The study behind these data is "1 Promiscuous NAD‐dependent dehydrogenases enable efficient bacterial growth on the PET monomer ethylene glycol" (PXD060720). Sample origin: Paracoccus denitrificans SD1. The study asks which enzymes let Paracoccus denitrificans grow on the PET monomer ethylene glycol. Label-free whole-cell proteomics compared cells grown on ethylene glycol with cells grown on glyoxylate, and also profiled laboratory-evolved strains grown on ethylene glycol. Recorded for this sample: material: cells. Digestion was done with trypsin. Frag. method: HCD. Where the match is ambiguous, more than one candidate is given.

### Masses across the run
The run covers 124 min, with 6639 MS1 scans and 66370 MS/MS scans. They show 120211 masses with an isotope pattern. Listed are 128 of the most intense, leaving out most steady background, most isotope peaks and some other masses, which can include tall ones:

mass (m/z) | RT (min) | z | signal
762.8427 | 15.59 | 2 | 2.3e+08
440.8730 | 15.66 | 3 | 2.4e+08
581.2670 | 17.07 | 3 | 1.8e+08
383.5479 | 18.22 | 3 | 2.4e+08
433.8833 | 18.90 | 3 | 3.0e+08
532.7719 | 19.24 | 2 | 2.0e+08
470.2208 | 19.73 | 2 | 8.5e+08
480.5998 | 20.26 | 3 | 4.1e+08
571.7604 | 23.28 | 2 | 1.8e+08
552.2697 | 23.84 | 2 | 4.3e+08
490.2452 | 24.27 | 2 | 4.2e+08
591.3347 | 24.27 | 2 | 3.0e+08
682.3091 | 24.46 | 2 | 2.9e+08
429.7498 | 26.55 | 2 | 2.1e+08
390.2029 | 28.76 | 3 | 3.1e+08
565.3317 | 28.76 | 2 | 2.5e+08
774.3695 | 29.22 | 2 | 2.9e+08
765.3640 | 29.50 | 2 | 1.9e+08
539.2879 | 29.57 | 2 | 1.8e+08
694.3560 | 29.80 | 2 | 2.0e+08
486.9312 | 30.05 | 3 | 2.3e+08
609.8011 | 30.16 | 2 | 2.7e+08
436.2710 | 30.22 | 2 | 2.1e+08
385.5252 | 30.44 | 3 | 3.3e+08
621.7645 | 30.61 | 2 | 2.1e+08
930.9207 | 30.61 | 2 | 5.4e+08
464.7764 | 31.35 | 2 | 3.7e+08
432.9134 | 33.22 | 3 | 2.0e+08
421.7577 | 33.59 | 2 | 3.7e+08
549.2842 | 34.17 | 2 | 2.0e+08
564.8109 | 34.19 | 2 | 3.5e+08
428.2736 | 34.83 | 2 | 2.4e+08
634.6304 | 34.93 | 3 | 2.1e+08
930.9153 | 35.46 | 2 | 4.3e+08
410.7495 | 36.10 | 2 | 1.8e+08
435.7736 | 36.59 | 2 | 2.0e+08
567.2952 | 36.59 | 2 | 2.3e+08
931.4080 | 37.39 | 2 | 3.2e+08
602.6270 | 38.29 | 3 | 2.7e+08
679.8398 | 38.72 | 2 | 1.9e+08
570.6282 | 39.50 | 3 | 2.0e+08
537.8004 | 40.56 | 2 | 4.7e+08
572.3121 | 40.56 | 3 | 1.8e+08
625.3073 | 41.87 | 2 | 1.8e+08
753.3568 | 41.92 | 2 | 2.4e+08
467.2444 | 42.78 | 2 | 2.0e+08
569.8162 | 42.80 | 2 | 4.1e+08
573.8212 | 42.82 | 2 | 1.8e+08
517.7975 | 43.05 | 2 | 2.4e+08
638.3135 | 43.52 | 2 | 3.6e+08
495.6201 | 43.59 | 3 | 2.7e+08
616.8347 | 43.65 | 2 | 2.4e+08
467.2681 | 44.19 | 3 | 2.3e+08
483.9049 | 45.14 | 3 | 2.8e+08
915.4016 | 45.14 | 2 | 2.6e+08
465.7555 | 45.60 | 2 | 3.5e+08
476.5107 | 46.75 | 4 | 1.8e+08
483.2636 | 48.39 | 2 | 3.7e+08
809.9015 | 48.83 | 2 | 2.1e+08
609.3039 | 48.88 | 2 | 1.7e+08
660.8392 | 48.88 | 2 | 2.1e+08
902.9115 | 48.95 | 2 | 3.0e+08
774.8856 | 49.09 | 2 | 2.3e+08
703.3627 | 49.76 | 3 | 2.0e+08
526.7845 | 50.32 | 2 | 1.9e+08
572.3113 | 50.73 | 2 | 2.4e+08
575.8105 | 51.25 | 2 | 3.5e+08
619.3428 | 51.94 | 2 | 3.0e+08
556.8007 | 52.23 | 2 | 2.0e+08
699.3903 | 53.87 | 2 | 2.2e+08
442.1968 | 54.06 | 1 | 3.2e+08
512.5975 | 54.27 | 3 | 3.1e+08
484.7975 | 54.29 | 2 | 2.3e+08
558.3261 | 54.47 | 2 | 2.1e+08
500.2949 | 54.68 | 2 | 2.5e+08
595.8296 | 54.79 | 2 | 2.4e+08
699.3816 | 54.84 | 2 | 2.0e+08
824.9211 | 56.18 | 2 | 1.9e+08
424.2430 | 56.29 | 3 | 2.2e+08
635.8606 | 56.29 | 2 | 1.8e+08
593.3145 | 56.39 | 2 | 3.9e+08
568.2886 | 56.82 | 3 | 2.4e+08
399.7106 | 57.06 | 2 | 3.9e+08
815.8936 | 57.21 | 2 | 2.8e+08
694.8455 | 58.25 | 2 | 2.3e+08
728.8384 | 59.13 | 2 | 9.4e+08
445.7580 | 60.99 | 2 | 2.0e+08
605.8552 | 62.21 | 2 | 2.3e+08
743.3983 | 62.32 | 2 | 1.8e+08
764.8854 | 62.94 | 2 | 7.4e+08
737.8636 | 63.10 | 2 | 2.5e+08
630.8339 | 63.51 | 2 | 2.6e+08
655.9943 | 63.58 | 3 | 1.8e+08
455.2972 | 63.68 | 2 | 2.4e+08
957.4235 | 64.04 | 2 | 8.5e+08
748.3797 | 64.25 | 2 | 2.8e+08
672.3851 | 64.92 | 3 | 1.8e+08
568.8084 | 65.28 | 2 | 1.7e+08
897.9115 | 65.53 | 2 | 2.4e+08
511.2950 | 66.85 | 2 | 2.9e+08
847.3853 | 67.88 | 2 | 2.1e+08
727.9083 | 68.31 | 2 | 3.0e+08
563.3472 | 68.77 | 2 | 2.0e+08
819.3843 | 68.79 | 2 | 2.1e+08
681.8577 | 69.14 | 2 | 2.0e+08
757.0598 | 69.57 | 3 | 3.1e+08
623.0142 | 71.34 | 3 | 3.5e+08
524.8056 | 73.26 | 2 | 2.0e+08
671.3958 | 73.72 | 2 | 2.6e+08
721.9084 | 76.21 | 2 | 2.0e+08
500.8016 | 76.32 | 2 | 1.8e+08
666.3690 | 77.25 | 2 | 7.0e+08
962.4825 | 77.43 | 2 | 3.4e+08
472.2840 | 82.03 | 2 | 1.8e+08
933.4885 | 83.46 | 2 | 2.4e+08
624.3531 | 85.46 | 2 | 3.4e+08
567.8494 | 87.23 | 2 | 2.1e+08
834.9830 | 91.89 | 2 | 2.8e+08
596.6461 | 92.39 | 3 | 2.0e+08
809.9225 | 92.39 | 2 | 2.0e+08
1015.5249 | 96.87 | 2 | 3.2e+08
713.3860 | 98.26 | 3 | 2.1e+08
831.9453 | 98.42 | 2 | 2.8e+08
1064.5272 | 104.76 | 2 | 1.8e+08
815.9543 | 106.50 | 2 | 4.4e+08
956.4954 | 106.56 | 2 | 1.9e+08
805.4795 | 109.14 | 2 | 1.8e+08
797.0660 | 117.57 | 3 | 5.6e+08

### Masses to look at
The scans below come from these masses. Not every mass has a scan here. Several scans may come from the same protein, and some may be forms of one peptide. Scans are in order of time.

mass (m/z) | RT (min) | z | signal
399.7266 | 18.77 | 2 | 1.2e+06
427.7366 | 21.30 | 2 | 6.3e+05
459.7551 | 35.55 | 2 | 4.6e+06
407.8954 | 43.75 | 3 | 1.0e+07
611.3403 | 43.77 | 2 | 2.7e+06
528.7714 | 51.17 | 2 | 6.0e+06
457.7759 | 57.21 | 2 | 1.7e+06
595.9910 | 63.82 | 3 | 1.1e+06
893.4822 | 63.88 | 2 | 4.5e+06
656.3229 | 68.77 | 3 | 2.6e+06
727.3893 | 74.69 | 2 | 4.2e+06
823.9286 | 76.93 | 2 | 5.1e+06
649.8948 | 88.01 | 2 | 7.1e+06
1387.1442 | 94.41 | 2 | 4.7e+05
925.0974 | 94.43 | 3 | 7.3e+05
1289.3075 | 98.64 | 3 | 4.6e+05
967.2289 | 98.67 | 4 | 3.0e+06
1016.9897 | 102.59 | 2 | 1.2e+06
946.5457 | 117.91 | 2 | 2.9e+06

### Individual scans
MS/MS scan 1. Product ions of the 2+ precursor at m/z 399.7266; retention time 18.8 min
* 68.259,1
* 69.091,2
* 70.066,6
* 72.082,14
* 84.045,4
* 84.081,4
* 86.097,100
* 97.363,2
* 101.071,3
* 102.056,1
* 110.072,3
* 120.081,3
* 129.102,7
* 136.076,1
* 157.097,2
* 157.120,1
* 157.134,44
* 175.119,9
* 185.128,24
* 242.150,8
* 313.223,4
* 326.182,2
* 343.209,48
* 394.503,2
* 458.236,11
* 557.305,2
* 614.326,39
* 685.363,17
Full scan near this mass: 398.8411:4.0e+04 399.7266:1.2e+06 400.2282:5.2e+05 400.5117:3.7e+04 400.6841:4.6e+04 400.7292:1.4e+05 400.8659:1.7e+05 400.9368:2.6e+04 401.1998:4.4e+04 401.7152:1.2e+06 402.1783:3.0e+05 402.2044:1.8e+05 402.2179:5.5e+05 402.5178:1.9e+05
Fragment annotation: 86.097 = Imm-L/I | 343.209 = y3 | 157.134 = a2 | 614.326 = y6 | 185.128 = b2 | 685.363 = y7 | 72.082 = Imm-V | 458.236 = y4 | 175.119 = y1 | 242.150 = b3 | 129.102 = GV-28 internal | 70.066 = Imm-P | 157.097 = GV internal | 326.182 = y3-17 | 557.305 = y5
Plausible peptides:
1) LAGVDPAR: near certain

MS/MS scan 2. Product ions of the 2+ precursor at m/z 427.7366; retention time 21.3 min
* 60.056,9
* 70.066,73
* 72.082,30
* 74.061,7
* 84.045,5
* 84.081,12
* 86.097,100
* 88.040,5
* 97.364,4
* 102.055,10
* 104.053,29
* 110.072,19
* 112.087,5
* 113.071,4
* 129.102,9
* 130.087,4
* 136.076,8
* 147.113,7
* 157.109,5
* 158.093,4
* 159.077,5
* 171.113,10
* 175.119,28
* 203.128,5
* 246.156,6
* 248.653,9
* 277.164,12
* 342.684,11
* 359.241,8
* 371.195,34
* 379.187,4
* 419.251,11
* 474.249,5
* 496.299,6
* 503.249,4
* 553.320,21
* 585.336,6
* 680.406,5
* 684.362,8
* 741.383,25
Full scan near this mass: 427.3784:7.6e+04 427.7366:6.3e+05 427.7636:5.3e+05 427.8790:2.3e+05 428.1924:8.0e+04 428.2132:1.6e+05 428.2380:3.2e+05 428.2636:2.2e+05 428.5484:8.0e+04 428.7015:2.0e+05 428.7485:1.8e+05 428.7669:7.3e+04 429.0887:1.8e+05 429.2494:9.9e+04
Fragment annotation: 86.097 = Imm-L/I | 371.195 = y7(2+) | 104.053 = Imm-M | 175.119 = y1 | 741.383 = y7 | 553.320 = y5 | 110.072 = Imm-H | 277.164 = y5(2+) | 342.684 = y6(2+) | 171.113 = b2 | 248.653 = y4(2+) | 684.362 = y6 | 359.241 = y3 | 496.299 = y4 | 246.156 = y2 | 112.087 = Imm-R-17 | 157.109 = y1-18 | 158.093 = y1-17
Plausible peptides:
1) IGMGHLAR: near certain

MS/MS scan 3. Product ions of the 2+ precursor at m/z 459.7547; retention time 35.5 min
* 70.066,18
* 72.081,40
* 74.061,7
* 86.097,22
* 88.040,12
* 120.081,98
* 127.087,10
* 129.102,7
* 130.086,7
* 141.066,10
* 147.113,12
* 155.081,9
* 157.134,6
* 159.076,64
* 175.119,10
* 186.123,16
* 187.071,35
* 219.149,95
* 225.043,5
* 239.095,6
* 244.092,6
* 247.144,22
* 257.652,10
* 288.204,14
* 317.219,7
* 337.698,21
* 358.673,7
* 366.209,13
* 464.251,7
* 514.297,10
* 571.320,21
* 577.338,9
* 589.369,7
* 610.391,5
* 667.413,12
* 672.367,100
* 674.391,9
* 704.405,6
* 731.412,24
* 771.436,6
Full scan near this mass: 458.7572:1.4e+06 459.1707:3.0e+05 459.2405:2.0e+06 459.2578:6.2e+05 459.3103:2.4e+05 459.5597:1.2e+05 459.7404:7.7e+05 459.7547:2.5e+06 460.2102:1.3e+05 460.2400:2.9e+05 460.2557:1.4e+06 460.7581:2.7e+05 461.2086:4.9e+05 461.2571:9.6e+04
Fragment annotation: 672.367 = y6 | 120.081 = Imm-F | 219.149 = a2 | 159.076 = TG internal | 72.081 = Imm-V | 86.097 = Imm-L/I | 247.144 = b2 | 571.320 = y5 | 70.066 = Imm-P | 288.204 = y2 | 175.119 = y1 | 127.087 = GP-28 internal | 141.066 = TG-18 internal | 514.297 = y4 | 257.652 = y4(2+) | 155.081 = GP internal | 74.061 = Imm-T | 771.436 = y7
Plausible peptides:
1) FVTGPELR: near certain
Looks chimeric with: DAGPLM(ox)GLK, charge 2, m/z 459.24; its peaks: 147.113 = y1 | 187.071 = b2 | 244.092 = b3 | 317.219 = y3 | 464.251 = y4 | 577.338 = y5 | 674.391 = y6 | 731.412 = y7

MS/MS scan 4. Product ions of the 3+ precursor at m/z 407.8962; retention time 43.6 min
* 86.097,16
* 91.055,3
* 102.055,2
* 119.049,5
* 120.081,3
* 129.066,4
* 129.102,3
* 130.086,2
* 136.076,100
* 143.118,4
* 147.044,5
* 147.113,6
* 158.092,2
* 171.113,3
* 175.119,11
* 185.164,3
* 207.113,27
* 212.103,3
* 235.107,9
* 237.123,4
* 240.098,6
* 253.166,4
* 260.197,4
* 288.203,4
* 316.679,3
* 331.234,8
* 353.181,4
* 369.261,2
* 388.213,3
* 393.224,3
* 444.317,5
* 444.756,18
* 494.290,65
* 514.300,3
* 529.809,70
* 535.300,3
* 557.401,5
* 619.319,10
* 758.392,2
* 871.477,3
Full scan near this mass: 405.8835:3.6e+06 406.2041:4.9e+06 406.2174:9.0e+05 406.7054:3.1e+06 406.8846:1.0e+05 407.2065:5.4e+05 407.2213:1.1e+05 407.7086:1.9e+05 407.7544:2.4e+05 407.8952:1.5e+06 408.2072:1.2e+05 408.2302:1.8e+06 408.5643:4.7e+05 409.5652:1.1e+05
Fragment annotation: 136.076 = Imm-Y | 529.809 = y9(2+) | 494.290 = y8(2+) | 207.113 = a2 | 444.756 = y7(2+) | 86.097 = Imm-L/I | 175.119 = y1 | 619.319 = y5 | 235.107 = b2 | 143.118 = AV-28 internal | 393.224 = y3 | 120.081 = Imm-F | 388.213 = y6(2+) | 871.477 = y7-17 | 171.113 = AV internal | 158.092 = y1-17 | 102.055 = Imm-E | 758.392 = y6-17 | 369.261 = VLR internal
Plausible peptides:
1) YAVLRPEFAR: near certain

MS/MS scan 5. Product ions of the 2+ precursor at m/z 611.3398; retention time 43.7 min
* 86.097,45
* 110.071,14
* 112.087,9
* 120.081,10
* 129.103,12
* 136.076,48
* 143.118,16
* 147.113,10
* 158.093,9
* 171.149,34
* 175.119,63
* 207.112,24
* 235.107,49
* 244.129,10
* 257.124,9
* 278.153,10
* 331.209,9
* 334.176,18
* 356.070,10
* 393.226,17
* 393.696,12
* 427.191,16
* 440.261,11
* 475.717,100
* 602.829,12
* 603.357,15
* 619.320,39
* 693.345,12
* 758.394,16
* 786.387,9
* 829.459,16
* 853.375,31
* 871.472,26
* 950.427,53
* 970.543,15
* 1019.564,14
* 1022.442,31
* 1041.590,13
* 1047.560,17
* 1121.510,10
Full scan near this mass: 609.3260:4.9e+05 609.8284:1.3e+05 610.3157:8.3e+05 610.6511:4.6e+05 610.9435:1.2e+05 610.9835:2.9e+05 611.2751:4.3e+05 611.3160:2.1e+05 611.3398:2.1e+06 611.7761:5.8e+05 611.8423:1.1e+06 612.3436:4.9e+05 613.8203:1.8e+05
Same neutral mass as scan 4, at another charge and at about the same time. Shared peaks include scan 4's b2, y1, y3 and y5.
Fragment annotation: 175.119 = y1 | 235.107 = b2 | 136.076 = Imm-Y | 86.097 = Imm-L/I | 619.320 = y5 | 871.472 = y7-17 | 207.112 = a2 | 334.176 = b3 | 393.226 = y3 | 1047.560 = b9 | 829.459 = b7 | 758.394 = y6-17 | 970.543 = y8-17 | 603.357 = b5 | 1019.564 = a9 | 1041.590 = y9-17 | 602.829 = p-17(2+) | 120.081 = Imm-F | 158.093 = y1-17 | 112.087 = Imm-R-17
Plausible peptides:
1) YAVLRPEFAR: near certain

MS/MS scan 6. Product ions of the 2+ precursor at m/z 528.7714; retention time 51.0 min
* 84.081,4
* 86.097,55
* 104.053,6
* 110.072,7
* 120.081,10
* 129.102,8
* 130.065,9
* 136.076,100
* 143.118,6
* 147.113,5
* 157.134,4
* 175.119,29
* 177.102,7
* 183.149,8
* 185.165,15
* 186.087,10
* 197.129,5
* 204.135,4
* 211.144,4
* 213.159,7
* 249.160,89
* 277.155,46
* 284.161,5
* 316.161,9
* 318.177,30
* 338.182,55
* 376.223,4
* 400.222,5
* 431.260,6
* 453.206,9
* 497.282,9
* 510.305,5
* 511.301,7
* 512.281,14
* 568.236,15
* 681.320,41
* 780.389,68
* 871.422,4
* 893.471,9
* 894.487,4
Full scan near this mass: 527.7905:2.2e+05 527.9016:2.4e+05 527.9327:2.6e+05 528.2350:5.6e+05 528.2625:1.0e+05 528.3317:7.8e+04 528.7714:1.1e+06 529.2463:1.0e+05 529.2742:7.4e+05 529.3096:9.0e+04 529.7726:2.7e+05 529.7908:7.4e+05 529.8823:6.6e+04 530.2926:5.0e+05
Fragment annotation: 136.076 = Imm-Y | 249.160 = a2 | 780.389 = y6 | 86.097 = Imm-L/I | 338.182 = y2 | 277.155 = b2 | 681.320 = y5 | 175.119 = y1 | 185.165 = LV-28 internal | 568.236 = y4 | 453.206 = y3 | 893.471 = y7 | 213.159 = LV internal | 376.223 = b3
Plausible peptides:
1) YLVLDDYR: near certain

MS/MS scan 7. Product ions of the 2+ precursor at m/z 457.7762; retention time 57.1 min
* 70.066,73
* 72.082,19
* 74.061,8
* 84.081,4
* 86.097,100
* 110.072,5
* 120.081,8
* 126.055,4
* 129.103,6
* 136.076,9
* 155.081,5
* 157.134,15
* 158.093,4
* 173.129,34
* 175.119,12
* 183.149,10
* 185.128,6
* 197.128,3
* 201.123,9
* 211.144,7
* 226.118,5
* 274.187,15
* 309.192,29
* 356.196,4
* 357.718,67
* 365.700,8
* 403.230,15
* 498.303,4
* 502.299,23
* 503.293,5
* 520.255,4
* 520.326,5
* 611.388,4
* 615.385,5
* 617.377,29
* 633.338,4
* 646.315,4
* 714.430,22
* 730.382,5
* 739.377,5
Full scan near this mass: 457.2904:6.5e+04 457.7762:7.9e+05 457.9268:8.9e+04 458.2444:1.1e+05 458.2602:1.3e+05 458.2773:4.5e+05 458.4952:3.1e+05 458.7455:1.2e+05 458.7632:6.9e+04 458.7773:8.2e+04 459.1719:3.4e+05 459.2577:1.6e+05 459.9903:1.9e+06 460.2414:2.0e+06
Fragment annotation: 86.097 = Imm-L/I | 70.066 = Imm-P | 357.718 = y6(2+) | 173.129 = a2 | 617.377 = y5 | 309.192 = y5(2+) | 714.430 = y6 | 72.082 = Imm-V | 175.119 = y1 | 183.149 = LP-28 internal | 201.123 = b2 | 120.081 = Imm-F | 211.144 = LP internal | 503.293 = y4-17 | 520.326 = y4 | 158.093 = y1-17 | 197.128 = PV internal
Plausible peptides:
1) SLPPVVFR: near certain

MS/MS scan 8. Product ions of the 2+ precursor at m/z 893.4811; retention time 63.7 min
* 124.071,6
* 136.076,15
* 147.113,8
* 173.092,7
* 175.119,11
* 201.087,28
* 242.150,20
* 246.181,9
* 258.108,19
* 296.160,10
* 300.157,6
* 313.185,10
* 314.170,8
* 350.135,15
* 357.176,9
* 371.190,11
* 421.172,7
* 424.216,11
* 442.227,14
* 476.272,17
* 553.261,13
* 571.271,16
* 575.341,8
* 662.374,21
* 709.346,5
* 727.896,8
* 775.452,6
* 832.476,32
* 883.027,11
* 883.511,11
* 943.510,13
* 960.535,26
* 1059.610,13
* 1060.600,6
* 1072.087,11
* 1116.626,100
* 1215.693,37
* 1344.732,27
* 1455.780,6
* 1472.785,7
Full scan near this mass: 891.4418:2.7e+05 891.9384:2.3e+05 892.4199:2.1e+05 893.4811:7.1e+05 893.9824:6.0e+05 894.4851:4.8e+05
Fragment annotation: 1116.626 = y11 | 1215.693 = y12 | 832.476 = y8 | 201.087 = b2 | 1344.732 = y13 | 960.535 = y9 | 662.374 = y6 | 242.150 = LQ internal | 258.108 = QE internal | 476.272 = y4 | 571.271 = b5 | 442.227 = b4 | 943.510 = y9-17 | 1059.610 = y10 | 553.261 = b5-18 | 371.190 = LQE internal | 424.216 = b4-18 | 313.185 = ALQ internal | 296.160 = b3-18 | 357.176 = QEV internal | 246.181 = y2 | 314.170 = b3 | 147.113 = y1 | 727.896 = y14-18(2+) | 575.341 = y5 | 1472.785 = y14 | 173.092 = a2 | 1455.780 = y14-17 | 775.452 = y7 | 709.346 = b7-18
Plausible peptides:
1) EALQEVGVQGLSVTEVK: near certain

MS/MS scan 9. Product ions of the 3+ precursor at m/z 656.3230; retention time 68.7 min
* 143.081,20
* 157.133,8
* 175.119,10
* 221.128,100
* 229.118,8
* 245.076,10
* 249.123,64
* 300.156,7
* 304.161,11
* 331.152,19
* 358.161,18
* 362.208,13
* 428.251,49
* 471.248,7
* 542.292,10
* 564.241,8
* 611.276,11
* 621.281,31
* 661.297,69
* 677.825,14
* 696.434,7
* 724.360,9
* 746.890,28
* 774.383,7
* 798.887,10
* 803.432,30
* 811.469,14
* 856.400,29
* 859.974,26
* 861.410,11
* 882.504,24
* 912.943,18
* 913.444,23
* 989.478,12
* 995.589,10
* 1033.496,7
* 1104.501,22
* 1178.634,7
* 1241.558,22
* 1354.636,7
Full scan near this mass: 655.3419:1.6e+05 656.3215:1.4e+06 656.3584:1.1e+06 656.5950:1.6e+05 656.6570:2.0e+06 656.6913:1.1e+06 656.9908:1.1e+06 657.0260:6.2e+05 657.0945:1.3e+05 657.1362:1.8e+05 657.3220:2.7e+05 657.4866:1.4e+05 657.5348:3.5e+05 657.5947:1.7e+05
Fragment annotation: nothing assigned
Plausible peptides: unknown
Seems to contain ions of: TFILSESGHIAGIVNPPSK, charge 3, m/z 656.36; its peaks: 249.123 = b2 | 362.208 = b3 | 428.251 = y4 | 542.292 = y5 | 811.469 = y8 | 882.504 = y9 | 995.589 = y10

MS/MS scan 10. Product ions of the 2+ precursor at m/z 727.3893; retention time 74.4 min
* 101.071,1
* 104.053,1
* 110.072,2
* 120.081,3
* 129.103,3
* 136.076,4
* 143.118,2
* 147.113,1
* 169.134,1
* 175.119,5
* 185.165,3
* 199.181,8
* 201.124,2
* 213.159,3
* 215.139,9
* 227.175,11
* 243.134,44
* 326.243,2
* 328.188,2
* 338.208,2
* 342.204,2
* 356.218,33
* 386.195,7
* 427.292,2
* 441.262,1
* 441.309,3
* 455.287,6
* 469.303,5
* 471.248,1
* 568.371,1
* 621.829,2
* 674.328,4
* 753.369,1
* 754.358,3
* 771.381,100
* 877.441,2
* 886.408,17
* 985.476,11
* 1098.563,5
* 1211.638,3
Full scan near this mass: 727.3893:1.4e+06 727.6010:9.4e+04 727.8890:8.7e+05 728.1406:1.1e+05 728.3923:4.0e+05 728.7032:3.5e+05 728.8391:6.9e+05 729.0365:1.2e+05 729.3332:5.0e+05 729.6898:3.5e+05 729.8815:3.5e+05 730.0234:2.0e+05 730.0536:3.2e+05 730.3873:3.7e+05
Fragment annotation: 771.381 = y7 | 243.134 = b2 | 356.218 = b3 | 886.408 = y8 | 227.175 = LL internal | 985.476 = y9 | 215.139 = a2 | 199.181 = LL-28 internal | 386.195 = y7(2+) | 455.287 = ELLV internal | 469.303 = b4 | 1098.563 = y10 | 175.119 = y1 | 674.328 = y6 | 185.165 = LV-28 internal | 213.159 = LV internal | 754.358 = y7-17 | 441.309 = a4 | 1211.638 = y11 | 326.243 = LLV internal | 328.188 = LVD internal | 338.208 = b3-18 | 104.053 = Imm-M | 753.369 = y7-18 | 568.371 = b5
Plausible peptides:
1) IELLVDPPAMAER: near certain

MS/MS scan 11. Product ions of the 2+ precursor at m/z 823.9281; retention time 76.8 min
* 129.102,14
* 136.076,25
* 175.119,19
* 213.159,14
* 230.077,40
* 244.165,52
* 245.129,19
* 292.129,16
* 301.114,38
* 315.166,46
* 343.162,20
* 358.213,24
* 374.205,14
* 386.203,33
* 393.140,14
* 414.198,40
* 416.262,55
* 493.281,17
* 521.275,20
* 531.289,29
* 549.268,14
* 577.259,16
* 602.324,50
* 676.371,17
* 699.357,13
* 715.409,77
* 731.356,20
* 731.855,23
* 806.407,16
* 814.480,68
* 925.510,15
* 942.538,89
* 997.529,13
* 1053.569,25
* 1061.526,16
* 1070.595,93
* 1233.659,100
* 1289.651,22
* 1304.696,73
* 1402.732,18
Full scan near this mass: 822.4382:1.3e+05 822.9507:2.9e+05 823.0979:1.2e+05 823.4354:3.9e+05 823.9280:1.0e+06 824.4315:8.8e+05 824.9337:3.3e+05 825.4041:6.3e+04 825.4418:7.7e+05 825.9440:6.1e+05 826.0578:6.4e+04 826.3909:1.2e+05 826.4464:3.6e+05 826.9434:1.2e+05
Fragment annotation: 1233.659 = y11 | 1070.595 = y10 | 942.538 = y9 | 715.409 = y7 | 1304.696 = y12 | 814.480 = y8 | 416.262 = y4 | 602.324 = y6 | 315.166 = a4 | 230.077 = b3 | 414.198 = b5 | 386.203 = a5 | 531.289 = y5 | 136.076 = Imm-Y | 1053.569 = y10-17 | 343.162 = b4 | 175.119 = y1 | 577.259 = b6 | 292.129 = YQ internal | 925.510 = y9-17 | 549.268 = a6 | 213.159 = VL internal
Plausible peptides:
1) GGDIAYQQVLADAGLR: near certain

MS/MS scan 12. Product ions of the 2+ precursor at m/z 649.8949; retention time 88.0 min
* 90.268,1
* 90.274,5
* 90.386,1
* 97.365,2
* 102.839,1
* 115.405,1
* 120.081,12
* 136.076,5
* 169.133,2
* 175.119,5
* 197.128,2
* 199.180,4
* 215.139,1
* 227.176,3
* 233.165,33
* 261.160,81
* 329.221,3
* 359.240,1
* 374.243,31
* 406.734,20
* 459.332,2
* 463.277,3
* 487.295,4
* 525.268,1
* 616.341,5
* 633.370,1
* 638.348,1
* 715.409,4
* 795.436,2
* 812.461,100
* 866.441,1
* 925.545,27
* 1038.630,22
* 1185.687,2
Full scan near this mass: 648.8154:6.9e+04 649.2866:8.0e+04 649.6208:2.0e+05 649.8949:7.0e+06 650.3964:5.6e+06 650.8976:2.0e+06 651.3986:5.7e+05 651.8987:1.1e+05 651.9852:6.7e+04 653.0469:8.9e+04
Fragment annotation: 812.461 = y7 | 261.160 = b2 | 233.165 = a2 | 374.243 = b3 | 925.545 = y8 | 1038.630 = y9 | 406.734 = y7(2+) | 120.081 = Imm-F | 616.341 = y5 | 175.119 = y1 | 715.409 = y6 | 199.180 = IL-28 internal | 487.295 = y4 | 227.176 = IL internal | 463.277 = y8(2+) | 795.436 = y7-17 | 197.128 = PV internal | 1185.687 = y10 | 169.133 = PV-28 internal | 525.268 = PVEQA internal | 359.240 = y3 | 638.348 = PVEQAI internal
Plausible peptides:
1) IFILPVEQAIR: near certain

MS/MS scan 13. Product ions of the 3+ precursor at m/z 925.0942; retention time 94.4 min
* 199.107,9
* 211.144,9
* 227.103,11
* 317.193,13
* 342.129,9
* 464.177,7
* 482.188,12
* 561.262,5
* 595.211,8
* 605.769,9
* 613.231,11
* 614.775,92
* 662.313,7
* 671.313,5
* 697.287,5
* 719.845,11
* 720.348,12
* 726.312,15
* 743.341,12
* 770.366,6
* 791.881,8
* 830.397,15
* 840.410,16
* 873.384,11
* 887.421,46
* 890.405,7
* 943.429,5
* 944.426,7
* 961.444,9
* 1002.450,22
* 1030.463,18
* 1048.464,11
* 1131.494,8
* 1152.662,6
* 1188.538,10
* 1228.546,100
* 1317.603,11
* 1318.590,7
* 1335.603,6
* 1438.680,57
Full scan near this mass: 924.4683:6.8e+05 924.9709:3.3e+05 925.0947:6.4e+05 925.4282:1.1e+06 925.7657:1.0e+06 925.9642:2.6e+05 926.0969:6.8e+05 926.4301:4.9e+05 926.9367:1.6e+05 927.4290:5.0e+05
Fragment annotation: 1228.546 = y12 | 614.775 = y12(2+) | 1438.680 = y14 | 887.421 = y9 | 1002.450 = y10 | 1030.463 = b10-18 | 726.312 = b7-17 | 830.397 = y8 | 317.193 = y3 | 743.341 = b7 | 482.188 = b5-17 | 720.348 = y14(2+) 13C | 613.231 = b6-17 | 1317.603 = b12-18 | 873.384 = b8-17 | 719.845 = y14(2+) | 1048.464 = b10 | 227.103 = PE internal | 342.129 = PED internal | 199.107 = TP internal | 605.769 = y12-18(2+) | 961.444 = b9 | 211.144 = PL internal | 1131.494 = y11 | 944.426 = b9-17 | 1318.590 = b12-17 | 890.405 = b8 | 662.313 = y6 | 770.366 = y15(2+) | 1335.603 = b12 | 561.262 = y5 | 671.313 = y13(2+) | 943.429 = b9-18
Plausible peptides:
1) QPGDTMLFASWTPLPEDGPATEDAAR: near certain

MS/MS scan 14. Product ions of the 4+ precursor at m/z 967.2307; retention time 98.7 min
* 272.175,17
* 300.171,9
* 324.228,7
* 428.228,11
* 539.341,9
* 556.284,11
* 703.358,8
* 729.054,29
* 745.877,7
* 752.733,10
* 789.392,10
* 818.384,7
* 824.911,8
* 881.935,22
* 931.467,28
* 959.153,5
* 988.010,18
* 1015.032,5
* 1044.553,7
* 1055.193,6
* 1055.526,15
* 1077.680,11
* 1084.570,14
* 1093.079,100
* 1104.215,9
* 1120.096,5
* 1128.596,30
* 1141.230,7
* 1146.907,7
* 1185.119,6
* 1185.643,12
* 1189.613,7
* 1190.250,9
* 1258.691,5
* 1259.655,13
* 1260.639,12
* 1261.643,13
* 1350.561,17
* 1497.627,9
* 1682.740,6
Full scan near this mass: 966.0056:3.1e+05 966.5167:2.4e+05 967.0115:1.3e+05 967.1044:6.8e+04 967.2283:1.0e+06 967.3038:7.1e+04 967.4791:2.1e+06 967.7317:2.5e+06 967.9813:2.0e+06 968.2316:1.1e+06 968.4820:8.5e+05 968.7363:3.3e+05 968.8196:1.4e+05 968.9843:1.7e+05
Fragment annotation: 1093.079 = y18(2+) | 1128.596 = y19(2+) | 729.054 = y18(3+) | 931.467 = y15(2+) | 881.935 = y14(2+) | 988.010 = y16(2+) | 1350.561 = b12 | 272.175 = y2 | 1055.526 = y28(3+) 13C | 1084.570 = y8-17 | 428.228 = b3 | 556.284 = b4 | 789.392 = y12(2+) | 752.733 = y19(3+) | 1104.215 = y29(3+) | 1497.627 = b13 | 300.171 = b2 | 824.911 = y13(2+) | 703.358 = b5 | 818.384 = b6 | 745.877 = y11(2+) | 1044.553 = y17(2+) | 324.228 = PIL internal | 1055.193 = y28(3+)
Plausible peptides:
1) WLQQFDSSGEGDFLAPILVNASPYERPEQYRPR: near certain

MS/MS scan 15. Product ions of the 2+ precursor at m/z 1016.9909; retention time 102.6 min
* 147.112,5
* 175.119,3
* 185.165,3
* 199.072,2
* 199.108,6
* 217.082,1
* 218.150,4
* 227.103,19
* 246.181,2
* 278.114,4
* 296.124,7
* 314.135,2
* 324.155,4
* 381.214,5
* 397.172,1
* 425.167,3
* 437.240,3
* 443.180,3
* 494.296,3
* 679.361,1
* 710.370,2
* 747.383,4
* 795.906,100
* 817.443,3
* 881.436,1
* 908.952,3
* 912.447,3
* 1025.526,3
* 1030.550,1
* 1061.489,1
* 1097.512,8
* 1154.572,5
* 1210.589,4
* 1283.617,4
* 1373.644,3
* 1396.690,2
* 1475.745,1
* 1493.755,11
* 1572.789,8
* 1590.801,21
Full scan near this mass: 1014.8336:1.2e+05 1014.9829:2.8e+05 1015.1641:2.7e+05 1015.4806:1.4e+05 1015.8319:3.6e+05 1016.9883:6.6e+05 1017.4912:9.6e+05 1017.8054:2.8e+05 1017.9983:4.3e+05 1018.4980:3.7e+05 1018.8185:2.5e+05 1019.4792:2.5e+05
Fragment annotation: nothing assigned
Plausible peptides: no confident match

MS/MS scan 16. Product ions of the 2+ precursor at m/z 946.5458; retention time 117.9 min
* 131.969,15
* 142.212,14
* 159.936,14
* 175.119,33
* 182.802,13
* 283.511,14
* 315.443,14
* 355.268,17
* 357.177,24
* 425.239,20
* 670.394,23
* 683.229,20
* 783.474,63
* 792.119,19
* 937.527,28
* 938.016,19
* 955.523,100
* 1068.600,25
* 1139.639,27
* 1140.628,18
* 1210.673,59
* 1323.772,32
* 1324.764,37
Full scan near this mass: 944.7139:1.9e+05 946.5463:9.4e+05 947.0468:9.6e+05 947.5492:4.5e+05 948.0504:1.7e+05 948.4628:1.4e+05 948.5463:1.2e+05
Fragment annotation: 955.523 = y9 | 783.474 = y7 | 1210.673 = y12 | 175.119 = y1 | 1323.772 = y13 | 937.527 = p-18(2+) | 1139.639 = y11 | 1068.600 = y10 | 357.177 = b4 | 670.394 = y6 | 425.239 = LPDV internal | 938.016 = p-17(2+)
Plausible peptides:
1) GALDLVLAALGDLPDVALR: near certain

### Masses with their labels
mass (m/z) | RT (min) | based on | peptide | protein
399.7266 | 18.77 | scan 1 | LAGVDPAR | Flagellin modification protein FlmD (A1AY61)
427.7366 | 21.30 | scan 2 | IGMGHLAR | Flagellin modification protein FlmD (A1AY61)
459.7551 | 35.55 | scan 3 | FVTGPELR | Flagellin modification protein FlmD (A1AY61)
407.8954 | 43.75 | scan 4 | YAVLRPEFAR | Flagellin modification protein FlmD (A1AY61)
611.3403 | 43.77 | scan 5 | YAVLRPEFAR | Flagellin modification protein FlmD (A1AY61)
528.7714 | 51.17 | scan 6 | YLVLDDYR | Flagellin modification protein FlmD (A1AY61)
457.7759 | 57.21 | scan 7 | SLPPVVFR | Flagellin modification protein FlmD (A1AY61)
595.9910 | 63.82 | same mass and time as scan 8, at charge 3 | EALQEVGVQGLSVTEVK | Nitrogen regulatory protein P-II (A1BAI1)
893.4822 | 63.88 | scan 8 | EALQEVGVQGLSVTEVK | Nitrogen regulatory protein P-II (A1BAI1)
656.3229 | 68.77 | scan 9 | no label | -
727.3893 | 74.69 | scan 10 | IELLVDPPAMAER | Flagellin modification protein FlmD (A1AY61)
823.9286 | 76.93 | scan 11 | GGDIAYQQVLADAGLR | Flagellin modification protein FlmD (A1AY61)
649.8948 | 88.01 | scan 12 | IFILPVEQAIR | Nitrogen regulatory protein P-II (A1BAI1)
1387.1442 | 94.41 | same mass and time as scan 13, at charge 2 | QPGDTMLFASWTPLPEDGPATEDAAR | Flagellin modification protein FlmD (A1AY61)
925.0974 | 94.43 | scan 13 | QPGDTMLFASWTPLPEDGPATEDAAR | Flagellin modification protein FlmD (A1AY61)
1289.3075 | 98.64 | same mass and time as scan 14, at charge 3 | WLQQFDSSGEGDFLAPILVNASPYERPEQYRPR | Flagellin modification protein FlmD (A1AY61)
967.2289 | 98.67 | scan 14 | WLQQFDSSGEGDFLAPILVNASPYERPEQYRPR | Flagellin modification protein FlmD (A1AY61)
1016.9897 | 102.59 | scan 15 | no label | -
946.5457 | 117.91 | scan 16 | GALDLVLAALGDLPDVALR | Flagellin modification protein FlmD (A1AY61)

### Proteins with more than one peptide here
- Scans 1, 2, 3, 4, 5, 6, 7, 10, 11, 13, 14 and 16: 11 peptides of Flagellin modification protein FlmD (Pden_0088, A1AY61). These scans cover residues 2-9, 16-23, 49-74, 86-142, 156-165, 189-207, 224-244 and 312-319 of its 348 residues.
- Scans 8 and 12: 2 peptides of Nitrogen regulatory protein P-II (Pden_4461, A1BAI1). These scans cover residues 18-34 and 91-101 of its 112 residues.